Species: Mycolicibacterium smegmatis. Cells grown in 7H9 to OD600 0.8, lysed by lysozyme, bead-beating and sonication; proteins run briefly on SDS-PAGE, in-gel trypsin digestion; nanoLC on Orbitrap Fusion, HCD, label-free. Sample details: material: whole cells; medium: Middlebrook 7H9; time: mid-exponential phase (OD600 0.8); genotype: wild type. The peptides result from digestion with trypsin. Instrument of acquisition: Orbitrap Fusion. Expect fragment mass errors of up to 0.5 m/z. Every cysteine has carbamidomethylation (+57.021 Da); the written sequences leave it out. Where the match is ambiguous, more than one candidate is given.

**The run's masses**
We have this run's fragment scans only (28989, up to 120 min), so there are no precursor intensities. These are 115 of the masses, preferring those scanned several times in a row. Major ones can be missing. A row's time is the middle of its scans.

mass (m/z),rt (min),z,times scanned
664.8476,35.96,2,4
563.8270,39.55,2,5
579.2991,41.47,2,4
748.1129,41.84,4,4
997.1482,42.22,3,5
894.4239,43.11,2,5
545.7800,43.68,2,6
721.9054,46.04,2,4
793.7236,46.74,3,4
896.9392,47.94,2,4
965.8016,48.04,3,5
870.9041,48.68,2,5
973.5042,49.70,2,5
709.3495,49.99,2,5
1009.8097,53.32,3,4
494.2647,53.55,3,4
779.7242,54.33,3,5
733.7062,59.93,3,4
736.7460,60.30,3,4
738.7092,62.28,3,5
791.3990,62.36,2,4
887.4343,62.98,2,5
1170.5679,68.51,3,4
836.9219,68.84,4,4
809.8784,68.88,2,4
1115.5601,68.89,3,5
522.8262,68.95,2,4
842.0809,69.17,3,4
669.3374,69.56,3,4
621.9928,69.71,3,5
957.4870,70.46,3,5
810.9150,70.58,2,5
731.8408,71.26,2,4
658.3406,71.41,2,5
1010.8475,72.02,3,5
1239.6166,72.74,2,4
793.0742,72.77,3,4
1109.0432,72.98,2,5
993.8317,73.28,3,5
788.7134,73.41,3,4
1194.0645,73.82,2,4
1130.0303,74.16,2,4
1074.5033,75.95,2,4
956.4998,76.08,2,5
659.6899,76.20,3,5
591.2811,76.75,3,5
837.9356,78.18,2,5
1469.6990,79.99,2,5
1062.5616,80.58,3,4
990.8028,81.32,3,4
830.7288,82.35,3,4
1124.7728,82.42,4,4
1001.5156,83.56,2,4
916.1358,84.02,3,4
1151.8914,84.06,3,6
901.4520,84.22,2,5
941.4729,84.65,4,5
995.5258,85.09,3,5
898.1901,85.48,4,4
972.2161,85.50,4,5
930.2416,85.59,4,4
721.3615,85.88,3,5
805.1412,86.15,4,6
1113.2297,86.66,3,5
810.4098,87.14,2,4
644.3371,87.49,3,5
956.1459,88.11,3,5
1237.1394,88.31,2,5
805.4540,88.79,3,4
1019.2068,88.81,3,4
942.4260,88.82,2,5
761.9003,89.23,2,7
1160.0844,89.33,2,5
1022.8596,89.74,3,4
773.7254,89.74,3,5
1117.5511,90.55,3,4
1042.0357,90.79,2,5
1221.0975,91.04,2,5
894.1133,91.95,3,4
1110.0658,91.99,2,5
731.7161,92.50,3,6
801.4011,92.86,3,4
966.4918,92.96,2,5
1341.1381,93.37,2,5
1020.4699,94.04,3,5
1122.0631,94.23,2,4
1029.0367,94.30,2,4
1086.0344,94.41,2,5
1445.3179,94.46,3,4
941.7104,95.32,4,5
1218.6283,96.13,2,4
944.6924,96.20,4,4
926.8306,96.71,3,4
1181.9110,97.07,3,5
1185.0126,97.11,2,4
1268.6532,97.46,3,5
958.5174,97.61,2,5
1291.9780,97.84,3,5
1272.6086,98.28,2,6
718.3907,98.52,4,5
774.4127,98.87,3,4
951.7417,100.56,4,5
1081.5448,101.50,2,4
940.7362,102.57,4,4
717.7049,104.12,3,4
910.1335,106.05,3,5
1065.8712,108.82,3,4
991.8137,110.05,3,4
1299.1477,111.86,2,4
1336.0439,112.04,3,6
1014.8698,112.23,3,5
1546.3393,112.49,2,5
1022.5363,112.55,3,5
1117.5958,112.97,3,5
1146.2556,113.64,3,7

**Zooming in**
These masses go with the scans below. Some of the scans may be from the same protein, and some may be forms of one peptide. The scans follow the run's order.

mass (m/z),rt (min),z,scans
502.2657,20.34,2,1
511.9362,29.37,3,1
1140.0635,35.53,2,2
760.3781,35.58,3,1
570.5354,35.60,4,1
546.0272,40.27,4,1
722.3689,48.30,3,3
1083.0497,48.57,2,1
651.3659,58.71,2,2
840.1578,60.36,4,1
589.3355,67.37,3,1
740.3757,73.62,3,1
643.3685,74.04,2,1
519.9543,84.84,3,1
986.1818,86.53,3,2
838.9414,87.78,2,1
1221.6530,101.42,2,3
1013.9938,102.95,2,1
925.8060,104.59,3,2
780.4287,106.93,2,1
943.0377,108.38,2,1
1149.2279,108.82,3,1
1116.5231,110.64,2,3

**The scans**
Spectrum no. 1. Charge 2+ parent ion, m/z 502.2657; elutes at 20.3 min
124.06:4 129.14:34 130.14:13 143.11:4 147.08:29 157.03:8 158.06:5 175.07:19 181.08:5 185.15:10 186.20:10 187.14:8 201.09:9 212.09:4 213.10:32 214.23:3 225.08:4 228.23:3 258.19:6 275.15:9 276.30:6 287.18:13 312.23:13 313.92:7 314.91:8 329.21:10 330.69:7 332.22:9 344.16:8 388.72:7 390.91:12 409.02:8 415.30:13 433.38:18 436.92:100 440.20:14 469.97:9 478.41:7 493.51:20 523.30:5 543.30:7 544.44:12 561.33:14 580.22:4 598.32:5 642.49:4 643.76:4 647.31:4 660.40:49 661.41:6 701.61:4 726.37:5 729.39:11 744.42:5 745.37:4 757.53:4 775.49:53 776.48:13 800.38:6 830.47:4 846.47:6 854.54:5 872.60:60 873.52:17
Potential peptides:
* MPDVQTGKK (0.99)
From: Glutamate synthase, small subunit (MSMEG_6458, A0R683)
Explained peaks: y8 2+ = 436.92, y8 = 872.60, y7 = 775.49, y6 = 660.40, y1-H2O = 129.14, y1 = 147.08, prec-H2O 2+ = 493.51, y4 = 433.38, y8 isotope = 873.52, y5 = 561.33, y7 isotope = 776.48, y4-H2O or a4 = 415.30, b7 = 729.39, y2 = 275.15, y3 = 332.22, a2 = 201.09, b3 = 344.16, y6 2+ = 330.69, y2-NH3 = 258.19, y6 isotope = 661.41, y8-H2O = 854.54, y6-H2O = 642.49, y7-H2O = 757.53

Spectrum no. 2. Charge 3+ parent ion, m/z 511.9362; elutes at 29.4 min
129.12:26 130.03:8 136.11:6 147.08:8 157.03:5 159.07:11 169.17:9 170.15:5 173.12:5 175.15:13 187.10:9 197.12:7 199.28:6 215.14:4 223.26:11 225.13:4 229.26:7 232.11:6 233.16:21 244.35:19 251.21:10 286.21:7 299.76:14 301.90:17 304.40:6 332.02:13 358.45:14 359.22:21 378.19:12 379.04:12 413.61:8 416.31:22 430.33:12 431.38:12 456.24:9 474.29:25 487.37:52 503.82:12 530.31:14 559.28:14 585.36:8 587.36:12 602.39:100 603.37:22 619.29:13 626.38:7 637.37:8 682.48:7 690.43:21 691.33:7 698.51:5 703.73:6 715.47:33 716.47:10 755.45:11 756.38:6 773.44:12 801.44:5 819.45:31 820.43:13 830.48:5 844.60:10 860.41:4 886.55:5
Potential peptides:
* M(ox)IKDDAEIDALRK (0.99)
From: Dipeptidase pepE (pepE, I7GCC9)
Explained peaks: y5 = 602.39, y4 = 487.37, y6 = 715.47, b7 = 819.45, y1-H2O = 129.12, y5 isotope = 603.37, y3 = 416.31, b6 = 690.43, a2 = 233.16, y4 2+ = 244.35, y5 2+ = 301.90, y6 2+ = 358.45, b7 isotope = 820.43, b5 = 619.29, y6 isotope = 716.47, y7 = 844.60, y1 = 147.08, y5-NH3 = 585.36, y11 2+ = 637.37, y2-NH3 = 286.21, b6 isotope = 691.33, b7-H2O = 801.44

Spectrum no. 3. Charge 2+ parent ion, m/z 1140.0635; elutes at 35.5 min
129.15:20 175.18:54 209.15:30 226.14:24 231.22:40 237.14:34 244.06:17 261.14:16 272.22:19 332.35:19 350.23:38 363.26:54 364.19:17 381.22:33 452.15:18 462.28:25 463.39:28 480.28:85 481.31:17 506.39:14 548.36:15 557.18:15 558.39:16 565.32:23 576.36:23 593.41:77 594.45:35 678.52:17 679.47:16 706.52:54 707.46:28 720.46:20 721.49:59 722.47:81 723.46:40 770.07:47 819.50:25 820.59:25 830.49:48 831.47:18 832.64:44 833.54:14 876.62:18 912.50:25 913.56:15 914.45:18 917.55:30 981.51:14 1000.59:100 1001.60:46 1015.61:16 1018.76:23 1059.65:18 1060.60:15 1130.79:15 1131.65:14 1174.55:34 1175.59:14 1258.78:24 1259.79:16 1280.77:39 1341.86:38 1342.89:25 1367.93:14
Potential peptides:
* DKHVIIIGGGDTGADCLGTSHR (0.99)
From: Glutamate synthase, small subunit (MSMEG_6458, A0R683)
Explained peaks: b4 = 480.28, b5 = 593.41, y1 = 175.18, b3-H2O = 363.26, b6 = 706.52, y7 = 830.49, b5 isotope = 594.45, y11 = 1174.55, b3 = 381.22, b4-NH3 = 463.39, b6 isotope = 707.46, b7 = 819.50, b4-H2O = 462.28, b2-H2O = 226.14, a5 = 565.32, y20 2+ = 1018.76, b5-NH3 = 576.36, y7 isotope = 831.47, b8 = 876.62, b2 = 244.06, a6 = 678.52, b4 isotope = 481.31, y5 = 557.18, y11 isotope = 1175.59

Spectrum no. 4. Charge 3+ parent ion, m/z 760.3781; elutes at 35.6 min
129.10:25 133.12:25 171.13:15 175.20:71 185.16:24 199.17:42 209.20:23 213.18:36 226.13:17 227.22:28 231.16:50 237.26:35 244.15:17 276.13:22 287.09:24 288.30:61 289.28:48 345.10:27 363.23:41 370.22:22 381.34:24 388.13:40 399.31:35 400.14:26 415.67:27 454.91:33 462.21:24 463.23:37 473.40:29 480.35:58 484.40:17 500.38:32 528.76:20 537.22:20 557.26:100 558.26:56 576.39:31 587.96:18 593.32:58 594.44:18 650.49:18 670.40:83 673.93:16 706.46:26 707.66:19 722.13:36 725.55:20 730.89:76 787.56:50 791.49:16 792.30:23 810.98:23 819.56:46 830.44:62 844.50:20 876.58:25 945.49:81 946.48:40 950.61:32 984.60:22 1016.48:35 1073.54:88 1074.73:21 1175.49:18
Same neutral mass as scan 3, at another charge and at about the same time. The peaks in common include that scan's b4, b5, b6, b7, b8, y1, y5 and y7.
Potential peptides:
* DKHVIIIGGGDTGADCLGTSHR (0.99)
From: Glutamate synthase, small subunit (MSMEG_6458, A0R683)
Explained peaks: y5 = 557.26, y10 = 1073.54, y6 = 670.40, y8 = 945.49, y15 2+ = 730.89, y1 = 175.20, y7 = 830.44, b5 = 593.32, b4 = 480.35, y16 2+ = 787.56, b7 = 819.56, b3-H2O = 363.23, y8 isotope = 946.48, y3 = 399.31, y9 = 1016.48, y4 = 500.38, b5-NH3 = 576.39, y8 2+ = 473.40, b2-NH3 = 227.22, b6 = 706.46, b8 = 876.58, b3 or y3-H2O = 381.34, b4-H2O = 462.21, b20 2+ = 984.60, y10 isotope = 1074.73, y10 2+ or b16 3+ = 537.22, b15 2+ = 725.55, y11 2+ = 587.96, b5 isotope = 594.44, b2-H2O = 226.13, b2 = 244.15, y13 2+ = 673.93

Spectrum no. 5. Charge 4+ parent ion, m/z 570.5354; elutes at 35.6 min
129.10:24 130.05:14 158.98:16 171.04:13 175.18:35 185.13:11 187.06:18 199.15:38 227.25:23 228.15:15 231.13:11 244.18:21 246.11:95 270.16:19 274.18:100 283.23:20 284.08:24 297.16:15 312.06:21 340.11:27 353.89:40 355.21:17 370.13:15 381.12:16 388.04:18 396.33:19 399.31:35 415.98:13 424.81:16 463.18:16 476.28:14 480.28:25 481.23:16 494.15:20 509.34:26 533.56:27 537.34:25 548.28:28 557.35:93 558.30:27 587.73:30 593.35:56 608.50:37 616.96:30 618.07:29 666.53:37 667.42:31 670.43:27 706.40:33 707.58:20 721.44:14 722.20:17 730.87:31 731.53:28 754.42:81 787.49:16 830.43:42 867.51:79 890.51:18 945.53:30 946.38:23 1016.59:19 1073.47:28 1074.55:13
The same neutral mass as scan 4, in a different charge state and at about the same time. The peaks in common include scan 4's y6, y7, y8, y9, y10, y11 2+, y15 2+ and y16 2+.
Potential peptides:
* DKHVIIIGGGDTGADCLGTSHR (0.99)
From: Glutamate synthase, small subunit (MSMEG_6458, A0R683)
Explained peaks: y5 = 557.35, b5 = 593.35, y7 = 830.43, b6 2+ = 353.89, y1 = 175.18, y3 = 399.31, b6 = 706.40, y15 2+ = 730.87, y8 = 945.53, y11 2+ = 587.73, y10 = 1073.47, y6 = 670.43, y5 isotope = 558.30, y10 2+ or b16 3+ = 537.34, b4 = 480.28, b2 = 244.18, b6 isotope = 707.58, y9 = 1016.59, b18 2+ = 890.51, y16 2+ = 787.49, b5 2+ = 297.16, y10 isotope = 1074.55

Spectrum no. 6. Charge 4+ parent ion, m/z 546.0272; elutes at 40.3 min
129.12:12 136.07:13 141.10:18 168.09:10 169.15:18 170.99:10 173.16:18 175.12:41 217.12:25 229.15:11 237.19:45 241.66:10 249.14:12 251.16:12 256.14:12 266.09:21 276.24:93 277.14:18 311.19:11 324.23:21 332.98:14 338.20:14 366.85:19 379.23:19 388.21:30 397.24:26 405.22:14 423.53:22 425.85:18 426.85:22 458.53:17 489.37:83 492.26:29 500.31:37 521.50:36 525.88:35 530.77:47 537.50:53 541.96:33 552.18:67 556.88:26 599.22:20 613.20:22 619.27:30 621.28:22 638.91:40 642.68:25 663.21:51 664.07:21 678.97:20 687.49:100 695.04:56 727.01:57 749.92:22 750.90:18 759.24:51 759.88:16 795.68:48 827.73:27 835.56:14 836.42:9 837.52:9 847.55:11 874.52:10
Potential peptides:
* QGAASIHQFEIM(ox)PRPPETR (0.99)
From: Glutamate synthase, small subunit (MSMEG_6458, A0R683)
Explained peaks: y2 = 276.24, y13 3+ = 552.18, y11 2+ = 695.04, y12 2+ = 759.24, y1 = 175.12, y13 2+ = 827.73, y9 2+ = 556.88, b8 2+ or b5-H2O = 397.24, y10 2+ = 621.28, y7 2+ = 426.85, y5 = 599.22, b2-NH3 = 169.15, y3 = 405.22, b4-NH3 = 311.19, a3 = 229.15, b2-H2O = 168.09

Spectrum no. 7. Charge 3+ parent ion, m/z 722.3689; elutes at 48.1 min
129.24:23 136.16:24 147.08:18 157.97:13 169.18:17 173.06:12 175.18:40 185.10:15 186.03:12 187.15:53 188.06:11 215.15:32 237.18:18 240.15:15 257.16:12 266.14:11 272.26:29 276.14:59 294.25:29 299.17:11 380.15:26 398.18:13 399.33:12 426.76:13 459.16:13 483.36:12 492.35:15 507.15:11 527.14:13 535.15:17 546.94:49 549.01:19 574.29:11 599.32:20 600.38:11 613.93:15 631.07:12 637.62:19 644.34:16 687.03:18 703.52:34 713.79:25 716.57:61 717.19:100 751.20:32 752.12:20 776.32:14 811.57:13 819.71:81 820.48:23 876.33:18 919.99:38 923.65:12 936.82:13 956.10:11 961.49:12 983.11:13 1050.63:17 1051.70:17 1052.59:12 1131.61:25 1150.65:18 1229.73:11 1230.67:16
Compared with scan 6, the neutral mass is about 15.99 Da lighter. Shared peaks include that scan's y1, y2, y5 and y7 2+. Shifted by that mass, divided by the ion's charge: scan 6's y9 2+ to 549.01, y11 2+ to 687.03, y12 2+ to 751.20, y13 2+ to 819.71, y13 3+ to 546.94.
Potential peptides:
* QGAASIHQFEIMPRPPETR (0.99)
From: Glutamate synthase, small subunit (MSMEG_6458, A0R683)
Explained peaks: y13 2+ = 819.71, prec-H2O 3+ = 716.57, y2 = 276.14, y13 3+ = 546.94, y1 = 175.18, y12 2+ = 751.20, y5 = 599.32, y9 2+ = 549.01, y14 2+ = 876.33, y11 2+ = 687.03, b10 2+ = 535.15, y8 2+ = 492.35, b3-NH3 = 240.15, b8-NH3 = 776.32, b5-NH3 = 398.18, a2 or y1-NH3 = 157.97, y7 2+ = 426.76, b3 = 257.16, y5 isotope = 600.38

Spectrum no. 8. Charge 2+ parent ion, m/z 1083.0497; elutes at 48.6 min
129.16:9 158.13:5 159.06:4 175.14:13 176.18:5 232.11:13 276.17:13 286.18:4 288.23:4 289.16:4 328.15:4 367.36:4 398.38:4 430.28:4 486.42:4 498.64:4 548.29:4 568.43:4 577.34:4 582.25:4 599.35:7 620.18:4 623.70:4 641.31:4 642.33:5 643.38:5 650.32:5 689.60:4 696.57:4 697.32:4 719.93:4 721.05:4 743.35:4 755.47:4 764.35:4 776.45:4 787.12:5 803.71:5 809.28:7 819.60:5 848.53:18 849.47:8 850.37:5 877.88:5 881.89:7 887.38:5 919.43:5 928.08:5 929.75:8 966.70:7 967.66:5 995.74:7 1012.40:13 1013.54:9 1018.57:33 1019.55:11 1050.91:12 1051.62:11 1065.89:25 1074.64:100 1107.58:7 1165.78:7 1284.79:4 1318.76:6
The same neutral mass as scan 7, at another charge and at about the same time. The peaks in common include that scan's y1, y2, y5 and y13 2+.
Potential peptides:
* QGAASIHQFEIMPRPPETR (0.90)
From: Glutamate synthase, small subunit (MSMEG_6458, A0R683)
Explained peaks: y18 2+ = 1018.57, y2 = 276.17, y1 = 175.14, b10-H2O = 1051.62, y5 = 599.35, y13 2+ = 819.60, y5-NH3 = 582.25, b8-NH3 = 776.45, y6 = 755.47, b4 = 328.15, b5-NH3 = 398.38

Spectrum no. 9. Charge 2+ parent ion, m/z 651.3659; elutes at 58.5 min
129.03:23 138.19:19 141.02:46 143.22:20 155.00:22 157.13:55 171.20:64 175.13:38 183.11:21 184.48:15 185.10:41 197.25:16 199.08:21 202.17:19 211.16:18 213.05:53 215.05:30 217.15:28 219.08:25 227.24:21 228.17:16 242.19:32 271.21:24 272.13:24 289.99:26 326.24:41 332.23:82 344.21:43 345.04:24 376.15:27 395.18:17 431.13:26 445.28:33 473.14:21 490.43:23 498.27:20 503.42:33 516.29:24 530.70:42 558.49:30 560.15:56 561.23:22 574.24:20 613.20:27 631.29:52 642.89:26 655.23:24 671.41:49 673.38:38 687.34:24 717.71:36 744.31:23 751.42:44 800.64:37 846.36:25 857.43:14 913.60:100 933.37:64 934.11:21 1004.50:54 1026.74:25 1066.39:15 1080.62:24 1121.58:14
Potential peptides:
* VAAM(ox)LENLAVVR (0.98)
From: RsbW protein (MSMEG_1803, A0QTD7)
Explained peaks: y8 = 913.60, b2 = 171.20, y1-H2O = 157.13, b6 = 631.29, y6 = 671.41, y9 2+ = 530.70, y1 = 175.13, y7 = 800.64, b3 = 242.19, a2 = 143.22

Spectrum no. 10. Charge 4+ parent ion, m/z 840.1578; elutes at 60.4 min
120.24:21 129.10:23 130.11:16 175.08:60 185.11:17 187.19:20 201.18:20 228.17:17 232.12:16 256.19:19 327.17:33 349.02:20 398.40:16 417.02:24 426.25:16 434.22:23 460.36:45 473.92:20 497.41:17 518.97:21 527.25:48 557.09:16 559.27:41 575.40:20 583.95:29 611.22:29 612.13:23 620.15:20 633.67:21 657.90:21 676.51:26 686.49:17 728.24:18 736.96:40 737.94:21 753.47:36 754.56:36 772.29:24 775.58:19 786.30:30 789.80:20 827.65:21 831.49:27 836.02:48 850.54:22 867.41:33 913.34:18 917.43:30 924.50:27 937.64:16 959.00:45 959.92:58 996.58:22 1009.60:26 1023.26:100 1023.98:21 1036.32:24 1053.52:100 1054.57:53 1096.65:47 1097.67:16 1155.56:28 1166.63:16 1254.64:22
Potential peptides:
* VSSAHEEGGERVFSVNTEEFIGENGHVTALR (0.99)
From: Glutamate synthase, small subunit (MSMEG_6458, A0R683)
Explained peaks: y10 = 1053.52, b19 2+ = 1023.26, y1 = 175.08, y10 isotope = 1054.57, y10 2+ = 527.25, b20 2+ = 1096.65, y4 = 460.36, y5 = 559.27, b14 2+ = 736.96, y7 = 753.47, y8 = 867.41, b4-H2O = 327.17, b15 2+ or y14 2+ = 786.30, y11 2+ = 583.95, b6 = 611.22, y8 2+ = 434.22, y9 = 996.58, b2 = 187.19, b3-H2O = 256.19, y11 = 1166.63

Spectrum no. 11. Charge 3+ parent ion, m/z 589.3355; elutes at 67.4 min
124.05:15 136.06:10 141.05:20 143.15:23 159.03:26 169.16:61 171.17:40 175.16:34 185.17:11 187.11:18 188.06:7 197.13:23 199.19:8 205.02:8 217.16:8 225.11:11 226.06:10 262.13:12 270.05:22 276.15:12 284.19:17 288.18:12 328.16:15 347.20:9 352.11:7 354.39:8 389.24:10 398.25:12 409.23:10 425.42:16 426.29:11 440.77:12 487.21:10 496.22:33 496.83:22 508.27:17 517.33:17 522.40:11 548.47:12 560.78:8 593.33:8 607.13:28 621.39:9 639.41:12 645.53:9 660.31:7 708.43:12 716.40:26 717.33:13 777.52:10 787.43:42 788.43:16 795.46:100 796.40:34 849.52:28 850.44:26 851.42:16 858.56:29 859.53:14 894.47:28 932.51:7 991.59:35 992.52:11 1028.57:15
Potential peptides:
* VAVVGSGPAGLAAAQQLTR (0.99)
From: Glutamate synthase, small subunit (MSMEG_6458, A0R683)
Explained peaks: b10 = 795.46, y7 = 787.43, b2 = 171.17, y1 = 175.16, b10 isotope = 796.40, y8 = 858.56, y6 = 716.40, a2 = 143.15, y4 = 517.33, y7 isotope = 788.43, y10 = 1028.57, y8 isotope = 859.53, y6 isotope = 717.33, a8 = 639.41, y2 = 276.15, b10 2+ or a5 = 398.25, y3 = 389.24, y5 = 645.53

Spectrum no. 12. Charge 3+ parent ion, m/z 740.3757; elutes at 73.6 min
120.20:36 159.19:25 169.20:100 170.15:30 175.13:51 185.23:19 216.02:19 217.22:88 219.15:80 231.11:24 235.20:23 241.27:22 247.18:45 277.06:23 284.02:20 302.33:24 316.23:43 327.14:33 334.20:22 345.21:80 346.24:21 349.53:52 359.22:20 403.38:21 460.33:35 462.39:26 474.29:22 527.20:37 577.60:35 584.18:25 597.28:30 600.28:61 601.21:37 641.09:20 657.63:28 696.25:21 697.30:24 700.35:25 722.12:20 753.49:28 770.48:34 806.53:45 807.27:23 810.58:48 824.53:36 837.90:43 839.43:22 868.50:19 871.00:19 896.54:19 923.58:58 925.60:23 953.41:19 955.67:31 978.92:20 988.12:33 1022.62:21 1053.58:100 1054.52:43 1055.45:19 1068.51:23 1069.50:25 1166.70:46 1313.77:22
Compared with scan 10, this peptide measures about 1138.50 Da lighter. Recurring here: that scan's y1, y4, y7, y10, y10 2+ and y11.
Potential peptides:
* VFSVNTEEFIGENGHVTALR (0.99)
From: Glutamate synthase, small subunit (MSMEG_6458, A0R683)
Explained peaks: y10 = 1053.58, a2 = 219.15, y1 = 175.13, y11 = 1166.70, b2 = 247.18, b3-H2O = 316.23, y10 isotope = 1054.52, y10 2+ = 527.20, imm(F) = 120.20, y4 = 460.33, y7 = 753.49, y12 2+ = 657.63, y11 2+ or b10 2+ = 584.18, y12 = 1313.77, b3 = 334.20, y3 = 359.22, y13 2+ = 722.12

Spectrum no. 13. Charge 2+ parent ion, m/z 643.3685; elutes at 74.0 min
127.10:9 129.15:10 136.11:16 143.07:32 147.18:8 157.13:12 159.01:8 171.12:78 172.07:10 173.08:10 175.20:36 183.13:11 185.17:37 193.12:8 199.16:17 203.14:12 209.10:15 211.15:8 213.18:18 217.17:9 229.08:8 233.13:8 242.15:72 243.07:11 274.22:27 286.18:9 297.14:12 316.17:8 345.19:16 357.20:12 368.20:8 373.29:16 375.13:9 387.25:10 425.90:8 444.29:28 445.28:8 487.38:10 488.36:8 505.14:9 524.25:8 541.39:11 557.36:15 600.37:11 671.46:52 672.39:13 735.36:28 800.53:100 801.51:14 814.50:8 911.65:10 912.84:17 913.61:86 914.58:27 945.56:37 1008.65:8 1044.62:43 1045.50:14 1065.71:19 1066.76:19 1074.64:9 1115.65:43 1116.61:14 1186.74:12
Compared with scan 9, the neutral mass is about 15.99 Da lighter. Shared peaks include scan 9's b2, b3, y1, y6, y7 and y8.
Potential peptides:
* VAAMLENLAVVR (0.99)
From: RsbW protein (MSMEG_1803, A0QTD7)
Explained peaks: y7 = 800.53, y8 = 913.61, b2 = 171.12, b3 = 242.15, y6 = 671.46, y10 = 1115.65, y9 = 1044.62, y1 = 175.20, a2 = 143.07, y4 = 444.29, y8 isotope = 914.58, y2 = 274.22, y3 or b4 = 373.29, a4 = 345.19, y5 = 557.36, y10 isotope = 1116.61, y7 isotope = 801.51, y9 isotope = 1045.50, y6 isotope = 672.39, y1-H2O = 157.13, y11 = 1186.74, y4 isotope = 445.28, a8 = 814.50

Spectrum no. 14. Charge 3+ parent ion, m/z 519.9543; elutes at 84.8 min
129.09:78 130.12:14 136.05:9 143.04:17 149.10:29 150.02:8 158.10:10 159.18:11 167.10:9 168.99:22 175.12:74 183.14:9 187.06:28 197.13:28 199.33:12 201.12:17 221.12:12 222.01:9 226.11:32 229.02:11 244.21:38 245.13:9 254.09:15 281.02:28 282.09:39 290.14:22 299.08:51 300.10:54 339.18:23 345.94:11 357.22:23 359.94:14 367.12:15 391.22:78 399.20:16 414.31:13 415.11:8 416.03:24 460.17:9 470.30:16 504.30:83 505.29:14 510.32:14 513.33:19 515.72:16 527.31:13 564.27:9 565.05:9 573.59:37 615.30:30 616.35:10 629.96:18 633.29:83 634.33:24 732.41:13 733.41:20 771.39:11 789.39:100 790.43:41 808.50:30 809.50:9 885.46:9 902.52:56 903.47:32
Potential peptides:
* EGLLDKLGVELTDR (0.99)
From: Glutamate synthase, small subunit (MSMEG_6458, A0R683)
Explained peaks: y7 = 789.39, y5 = 633.29, y4 = 504.30, y3 = 391.22, y1 = 175.12, y8 = 902.52, b3 = 300.10, y7 isotope = 790.43, b3-H2O = 282.09, y10 2+ = 573.59, y8 isotope = 903.47, b8-H2O = 808.50, b2 = 187.06, y5 isotope = 634.33, y2 = 290.14, y11 2+ = 629.96, y9 2+ = 515.72, y4 isotope = 505.29, y6 = 732.41, y1-NH3 = 158.10, y8-NH3 = 885.46, b8-H2O isotope = 809.50

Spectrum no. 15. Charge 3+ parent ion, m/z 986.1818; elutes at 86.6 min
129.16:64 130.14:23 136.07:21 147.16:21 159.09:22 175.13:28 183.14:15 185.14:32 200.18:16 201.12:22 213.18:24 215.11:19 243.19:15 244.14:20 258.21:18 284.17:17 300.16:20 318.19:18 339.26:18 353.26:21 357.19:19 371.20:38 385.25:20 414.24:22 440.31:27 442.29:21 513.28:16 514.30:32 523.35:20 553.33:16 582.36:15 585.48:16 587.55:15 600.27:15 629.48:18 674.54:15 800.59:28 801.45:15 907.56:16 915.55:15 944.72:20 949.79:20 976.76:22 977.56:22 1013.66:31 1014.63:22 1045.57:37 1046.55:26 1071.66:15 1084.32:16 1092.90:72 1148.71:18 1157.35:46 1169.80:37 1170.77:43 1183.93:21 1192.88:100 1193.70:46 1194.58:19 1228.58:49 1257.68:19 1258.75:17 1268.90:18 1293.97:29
Potential peptides:
* LEQMAAEGTQFRPNVNVGVDITVAQLR (0.99)
From: Glutamate synthase, small subunit (MSMEG_6458, A0R683)
Explained peaks: y22 2+ = 1192.88, y20 2+ = 1092.90, y23 2+ = 1228.58, y21 2+ = 1157.35, y11 = 1170.77, b3 = 371.20, y18 2+ = 1013.66, y24 2+ = 1293.97, y1 = 175.13, y7 = 800.59, y9 = 1014.63, b3-H2O = 353.26, y17 2+ = 949.79, y4 2+ = 244.14, a2 = 215.11, y10 = 1071.66, b2 = 243.19, y8 = 915.55, y7 isotope = 801.45

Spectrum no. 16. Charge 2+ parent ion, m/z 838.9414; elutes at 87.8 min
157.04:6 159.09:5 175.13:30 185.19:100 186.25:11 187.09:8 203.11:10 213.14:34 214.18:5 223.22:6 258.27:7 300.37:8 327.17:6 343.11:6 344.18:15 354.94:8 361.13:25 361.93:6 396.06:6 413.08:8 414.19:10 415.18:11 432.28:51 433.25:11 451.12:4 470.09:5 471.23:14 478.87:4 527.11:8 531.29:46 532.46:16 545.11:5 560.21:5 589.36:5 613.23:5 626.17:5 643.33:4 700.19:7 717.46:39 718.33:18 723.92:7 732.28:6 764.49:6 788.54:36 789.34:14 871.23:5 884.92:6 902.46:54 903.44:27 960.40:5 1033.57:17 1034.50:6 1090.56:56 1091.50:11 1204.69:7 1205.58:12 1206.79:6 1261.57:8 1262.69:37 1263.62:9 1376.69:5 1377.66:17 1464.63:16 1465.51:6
Potential peptides:
* LNYDAVVLAGGATAWR (0.90)
From: Glutamate synthase, small subunit (MSMEG_6458, A0R683)
Explained peaks: y9 = 902.46, y3 = 432.28, y1 = 175.13, y9 isotope = 903.44, y2 = 361.13, y7 = 718.33, y2-NH3 = 344.18, y8 = 789.34, y3 isotope = 433.25, y3-NH3 = 415.18, y3-H2O = 414.19, y2-H2O = 343.11, y1-H2O = 157.04, b5-NH3 = 560.21, imm(W) = 159.09, y6-H2O = 643.33

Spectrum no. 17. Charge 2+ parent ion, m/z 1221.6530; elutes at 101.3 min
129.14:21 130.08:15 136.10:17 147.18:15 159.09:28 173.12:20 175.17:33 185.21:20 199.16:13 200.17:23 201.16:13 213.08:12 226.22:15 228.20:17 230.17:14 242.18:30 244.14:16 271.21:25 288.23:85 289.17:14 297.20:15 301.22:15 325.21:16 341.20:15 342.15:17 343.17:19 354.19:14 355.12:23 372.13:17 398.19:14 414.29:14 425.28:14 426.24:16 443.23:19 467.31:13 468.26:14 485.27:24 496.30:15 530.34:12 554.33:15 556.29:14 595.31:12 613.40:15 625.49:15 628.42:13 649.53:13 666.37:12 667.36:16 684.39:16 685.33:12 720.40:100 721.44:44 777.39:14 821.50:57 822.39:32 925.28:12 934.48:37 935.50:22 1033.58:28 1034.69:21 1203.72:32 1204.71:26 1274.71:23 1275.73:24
Potential peptides:
* LQTAAQAAGDAGLAGLVITPGYDLR (0.99)
From: Dipeptidase pepE (pepE, I7GCC9)
Explained peaks: y6 = 720.40, y2 = 288.23, y7 = 821.50, y6 isotope = 721.44, y8 = 934.48, y1 = 175.17, y7 isotope = 822.39, y11 = 1203.72, b2 = 242.18, y9 = 1033.58, y11 isotope = 1204.71, y2-NH3 = 271.21, b5 = 485.27, y12 = 1274.71, y8 isotope = 935.50, y9 isotope = 1034.69, b3 = 343.17, imm(Y) = 136.10, b7-NH3 = 667.36, b7 = 684.39, b3-H2O = 325.21, b6 = 613.40, b4 = 414.29, b5-NH3 = 468.26, b5-H2O = 467.31, b6-H2O = 595.31, b7-H2O = 666.37

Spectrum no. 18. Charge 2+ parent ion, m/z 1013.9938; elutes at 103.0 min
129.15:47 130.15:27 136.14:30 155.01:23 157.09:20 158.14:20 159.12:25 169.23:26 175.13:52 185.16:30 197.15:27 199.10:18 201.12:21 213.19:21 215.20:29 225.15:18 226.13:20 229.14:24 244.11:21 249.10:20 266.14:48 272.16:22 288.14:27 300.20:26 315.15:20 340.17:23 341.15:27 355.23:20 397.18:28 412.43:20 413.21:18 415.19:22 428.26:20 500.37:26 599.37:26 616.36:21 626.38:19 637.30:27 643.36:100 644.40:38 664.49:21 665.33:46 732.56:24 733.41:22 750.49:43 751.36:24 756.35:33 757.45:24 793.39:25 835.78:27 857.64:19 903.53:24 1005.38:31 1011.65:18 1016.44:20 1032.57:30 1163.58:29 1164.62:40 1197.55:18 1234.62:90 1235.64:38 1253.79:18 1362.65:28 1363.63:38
Potential peptides:
* ELDGIHQAMEFLPWANR (0.99)
From: Glutamate synthase, small subunit (MSMEG_6458, A0R683)
Explained peaks: y5 = 643.36, y10 = 1234.62, y1 = 175.13, b6 = 665.33, y12 2+ = 750.49, y10 isotope = 1235.64, y5 isotope = 644.40, y6 = 756.35, prec-H2O 2+ = 1005.38, y8 = 1032.57, y9 = 1163.58, a2 = 215.20, b4-H2O = 397.18, y11 = 1362.65, a6 = 637.30, a5 = 500.37, imm(W) = 159.12, b7 = 793.39, y7 = 903.53, b3-H2O = 340.17, y2-NH3 = 272.16, b4 = 415.19, y1-NH3 = 158.14, y1-H2O = 157.09, y5-NH3 = 626.38, b2-H2O = 225.15

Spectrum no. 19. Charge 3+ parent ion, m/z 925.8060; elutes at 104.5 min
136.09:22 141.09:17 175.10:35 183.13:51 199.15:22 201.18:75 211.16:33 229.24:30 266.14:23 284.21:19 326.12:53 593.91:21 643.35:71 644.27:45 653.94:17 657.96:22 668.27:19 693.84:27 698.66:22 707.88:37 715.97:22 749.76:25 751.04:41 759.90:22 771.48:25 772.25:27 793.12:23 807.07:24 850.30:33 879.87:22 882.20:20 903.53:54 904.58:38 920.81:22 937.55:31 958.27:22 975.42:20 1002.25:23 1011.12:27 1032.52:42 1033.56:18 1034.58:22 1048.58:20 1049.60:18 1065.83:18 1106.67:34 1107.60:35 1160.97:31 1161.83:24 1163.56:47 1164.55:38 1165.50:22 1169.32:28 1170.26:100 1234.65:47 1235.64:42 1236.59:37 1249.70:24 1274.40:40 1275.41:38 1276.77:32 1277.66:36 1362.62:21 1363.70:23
Compared with scan 18, the neutral mass is about 748.42 Da heavier. Shared peaks include that scan's y1, y5, y7, y8, y9, y10 and y11.
Potential peptides:
* DLPIPGRELDGIHQAMEFLPWANR (0.99)
From: Glutamate synthase, small subunit (MSMEG_6458, A0R683)
Explained peaks: a2 = 201.18, y5 = 643.35, y7 = 903.53, b3 = 326.12, y10 = 1234.65, y9 = 1163.56, y8 = 1032.52, y10 isotope = 1235.64, y22 2+ = 1274.40, y9 isotope = 1164.55, y7 isotope = 904.58, y1 = 175.10, b10 = 1106.67, b2-H2O = 211.16, b12 = 1276.77, b2 = 229.24, y20 2+ = 1169.32, b14 2+ = 771.48, y13 2+ or b15 2+ = 807.07, y11 = 1362.62, y8 isotope = 1033.56

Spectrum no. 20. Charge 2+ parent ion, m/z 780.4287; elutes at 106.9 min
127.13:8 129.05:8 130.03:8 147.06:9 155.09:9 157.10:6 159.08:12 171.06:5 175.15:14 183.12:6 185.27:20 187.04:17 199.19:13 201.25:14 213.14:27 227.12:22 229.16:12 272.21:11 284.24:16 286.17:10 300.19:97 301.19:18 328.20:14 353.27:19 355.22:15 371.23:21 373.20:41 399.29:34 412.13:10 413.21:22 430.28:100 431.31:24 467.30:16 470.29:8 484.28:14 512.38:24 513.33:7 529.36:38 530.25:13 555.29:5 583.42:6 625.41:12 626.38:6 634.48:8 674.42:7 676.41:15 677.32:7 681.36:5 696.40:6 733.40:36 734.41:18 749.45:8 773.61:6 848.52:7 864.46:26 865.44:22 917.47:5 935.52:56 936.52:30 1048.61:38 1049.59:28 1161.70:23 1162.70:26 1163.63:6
Potential peptides:
* ADLVLLAMGFVGPEK (0.99)
From: Glutamate synthase, small subunit (MSMEG_6458, A0R683)
Explained peaks: y4 = 430.28, b3 = 300.19, y9 = 935.52, y3 = 373.20, y10 = 1048.61, y5 = 529.36, y7 = 733.40, b4 = 399.29, y9 isotope = 936.52, y10 isotope = 1049.59, y8 = 864.46, b5 = 512.38, y4 isotope = 431.31, y11 = 1161.70, y4-NH3 = 413.21, a4 = 371.23, y7 isotope = 734.41, b2 = 187.04, y3-H2O = 355.22, y6 = 676.41, a5 = 484.28, y5 isotope = 530.25, b6 = 625.41, a2 = 159.08, a3 = 272.21, y1 = 147.06, b5 isotope = 513.33, y6 isotope = 677.32, b6 isotope = 626.38, b7 = 696.40, y9-H2O = 917.47

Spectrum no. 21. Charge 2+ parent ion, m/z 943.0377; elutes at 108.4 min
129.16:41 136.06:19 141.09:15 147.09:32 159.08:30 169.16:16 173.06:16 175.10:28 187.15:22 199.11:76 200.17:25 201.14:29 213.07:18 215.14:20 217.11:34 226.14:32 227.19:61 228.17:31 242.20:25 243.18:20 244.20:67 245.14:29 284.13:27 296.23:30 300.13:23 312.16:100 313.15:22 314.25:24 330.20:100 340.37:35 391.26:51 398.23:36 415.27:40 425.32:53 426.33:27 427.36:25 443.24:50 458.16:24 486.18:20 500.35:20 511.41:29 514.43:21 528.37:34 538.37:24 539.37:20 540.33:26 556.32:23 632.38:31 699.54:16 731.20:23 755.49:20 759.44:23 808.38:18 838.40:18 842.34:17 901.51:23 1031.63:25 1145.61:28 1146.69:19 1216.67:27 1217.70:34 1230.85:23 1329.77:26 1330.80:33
Potential peptides:
* ESLILLADEGLVQIFPK (0.99)
From: GntR family transcriptional regulator (MSMEI_2837, I7G7S7)
Explained peaks: b3-H2O = 312.16, b3 = 330.20, b2-H2O = 199.11, y2 = 244.20, y2-NH3 = 227.19, b4-H2O = 425.32, y3 = 391.26, b4 = 443.24, y1-H2O = 129.16, a4 = 415.27, b2 = 217.11, a5 = 528.37, y1 = 147.09, y2-H2O = 226.14, y5 = 632.38, y10 = 1145.61, y11 = 1216.67, y12 = 1329.77, b5-H2O = 538.37, b5 = 556.32, y8 = 901.51, y10 isotope = 1146.69

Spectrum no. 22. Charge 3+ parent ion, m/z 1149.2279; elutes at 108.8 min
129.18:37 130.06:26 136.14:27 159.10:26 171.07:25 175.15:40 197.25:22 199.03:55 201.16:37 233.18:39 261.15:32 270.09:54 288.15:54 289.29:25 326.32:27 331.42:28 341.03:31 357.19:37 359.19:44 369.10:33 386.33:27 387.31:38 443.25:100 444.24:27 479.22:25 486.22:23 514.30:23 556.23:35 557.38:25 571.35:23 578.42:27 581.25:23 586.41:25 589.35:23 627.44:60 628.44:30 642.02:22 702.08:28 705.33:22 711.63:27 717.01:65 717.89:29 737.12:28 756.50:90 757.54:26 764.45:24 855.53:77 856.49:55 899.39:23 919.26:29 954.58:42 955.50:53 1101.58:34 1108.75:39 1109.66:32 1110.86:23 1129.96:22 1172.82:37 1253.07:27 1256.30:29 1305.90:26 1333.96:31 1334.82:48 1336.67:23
Potential peptides:
* ESAVTDLGVAVRDWVDGENPYAM(ox)VVEALGGPGR (0.90)
From: Dipeptidase pepE (pepE, I7GCC9)
Explained peaks: y5 = 443.25, y8 = 756.50, y9 = 855.53, y14 2+ = 717.01, y7 = 627.44, y9 isotope = 856.49, b3 = 288.15, y10 = 954.58, y1 = 175.15, b4 = 387.31, y12 or b22 2+ = 1172.82, y6 = 556.23, y11 = 1101.58, y7 isotope = 628.44, y4 = 386.33, y5 isotope = 444.24, imm(Y) = 136.14, y8 isotope = 757.54, imm(W) = 159.10

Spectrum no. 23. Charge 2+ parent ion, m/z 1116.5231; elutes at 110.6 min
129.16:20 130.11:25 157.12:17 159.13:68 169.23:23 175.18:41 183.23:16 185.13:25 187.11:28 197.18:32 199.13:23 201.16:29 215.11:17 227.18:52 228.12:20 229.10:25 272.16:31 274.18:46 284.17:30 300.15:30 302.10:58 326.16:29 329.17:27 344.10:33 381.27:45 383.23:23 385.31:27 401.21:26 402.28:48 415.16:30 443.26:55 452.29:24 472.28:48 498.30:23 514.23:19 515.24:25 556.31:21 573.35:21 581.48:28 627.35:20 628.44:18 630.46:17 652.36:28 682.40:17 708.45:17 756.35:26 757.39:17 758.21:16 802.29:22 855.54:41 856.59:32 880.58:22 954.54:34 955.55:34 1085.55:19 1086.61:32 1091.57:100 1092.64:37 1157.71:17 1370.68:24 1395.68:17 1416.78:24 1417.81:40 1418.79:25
Against scan 22, this peptide measures about 1213.63 Da lighter. The peaks in common include scan 22's y1, y5, y6, y7, y8, y9 and y10.
Potential peptides:
* DWVDGENPYAMVVEALGGPGR (0.99)
From: Dipeptidase pepE (pepE, I7GCC9)
Explained peaks: imm(W) = 159.13, b2 = 302.10, y5 = 443.26, a2 = 274.18, y1 = 175.18, y9 = 855.54, y10 = 954.54, b2-H2O = 284.17, y3 = 329.17, y8 = 756.35, b3 = 401.21, y14 = 1416.78, b4-H2O = 498.30, b3-H2O = 383.23, y6 = 556.31, b5 = 573.35, y7 = 627.35, y11 = 1085.55, y2-NH3 = 215.11, y1-H2O = 157.12

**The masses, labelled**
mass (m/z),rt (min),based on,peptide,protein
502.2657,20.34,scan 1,MPDVQTGKK,"Glutamate synthase, small subunit (A0R683)"
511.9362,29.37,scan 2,M(ox)IKDDAEIDALRK,pepE
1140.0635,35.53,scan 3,DKHVIIIGGGDTGADCLGTSHR,"Glutamate synthase, small subunit (A0R683)"
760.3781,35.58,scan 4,DKHVIIIGGGDTGADCLGTSHR,"Glutamate synthase, small subunit (A0R683)"
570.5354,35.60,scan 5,DKHVIIIGGGDTGADCLGTSHR,"Glutamate synthase, small subunit (A0R683)"
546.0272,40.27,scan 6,QGAASIHQFEIM(ox)PRPPETR,"Glutamate synthase, small subunit (A0R683)"
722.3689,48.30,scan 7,QGAASIHQFEIMPRPPETR,"Glutamate synthase, small subunit (A0R683)"
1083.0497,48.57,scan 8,QGAASIHQFEIMPRPPETR,"Glutamate synthase, small subunit (A0R683)"
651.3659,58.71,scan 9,VAAM(ox)LENLAVVR,RsbW protein (A0QTD7)
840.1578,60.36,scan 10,VSSAHEEGGERVFSVNTEEFIGENGHVTALR,"Glutamate synthase, small subunit (A0R683)"
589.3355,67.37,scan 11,VAVVGSGPAGLAAAQQLTR,"Glutamate synthase, small subunit (A0R683)"
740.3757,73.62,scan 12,VFSVNTEEFIGENGHVTALR,"Glutamate synthase, small subunit (A0R683)"
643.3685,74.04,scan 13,VAAMLENLAVVR,RsbW protein (A0QTD7)
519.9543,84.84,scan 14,EGLLDKLGVELTDR,"Glutamate synthase, small subunit (A0R683)"
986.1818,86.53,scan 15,LEQMAAEGTQFRPNVNVGVDITVAQLR,"Glutamate synthase, small subunit (A0R683)"
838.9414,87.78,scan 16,LNYDAVVLAGGATAWR,"Glutamate synthase, small subunit (A0R683)"
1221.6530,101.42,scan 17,LQTAAQAAGDAGLAGLVITPGYDLR,pepE
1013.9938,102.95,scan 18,ELDGIHQAMEFLPWANR,"Glutamate synthase, small subunit (A0R683)"
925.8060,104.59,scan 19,DLPIPGRELDGIHQAMEFLPWANR,"Glutamate synthase, small subunit (A0R683)"
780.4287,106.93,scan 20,ADLVLLAMGFVGPEK,"Glutamate synthase, small subunit (A0R683)"
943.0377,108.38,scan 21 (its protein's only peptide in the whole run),ESLILLADEGLVQIFPK,GntR family transcriptional regulator (I7G7S7) (rests on one peptide)
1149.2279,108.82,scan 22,ESAVTDLGVAVRDWVDGENPYAM(ox)VVEALGGPGR,pepE
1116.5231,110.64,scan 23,DWVDGENPYAMVVEALGGPGR,pepE

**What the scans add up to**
- Scans 1, 3, 4, 5, 6, 7, 8, 10, 11, 12, 14, 15, 16, 18, 19 and 20: 12 peptides of Glutamate synthase, small subunit (MSMEG_6458, A0R683). These scans cover residues 138-165, 201-267, 287-327, 342-372 and 395-423 of its 488 residues.
- Scans 2, 17, 22 and 23: 4 peptides of Dipeptidase pepE (pepE, I7GCC9). These scans cover residues 15-39, 77-109 and 145-157 of its 375 residues.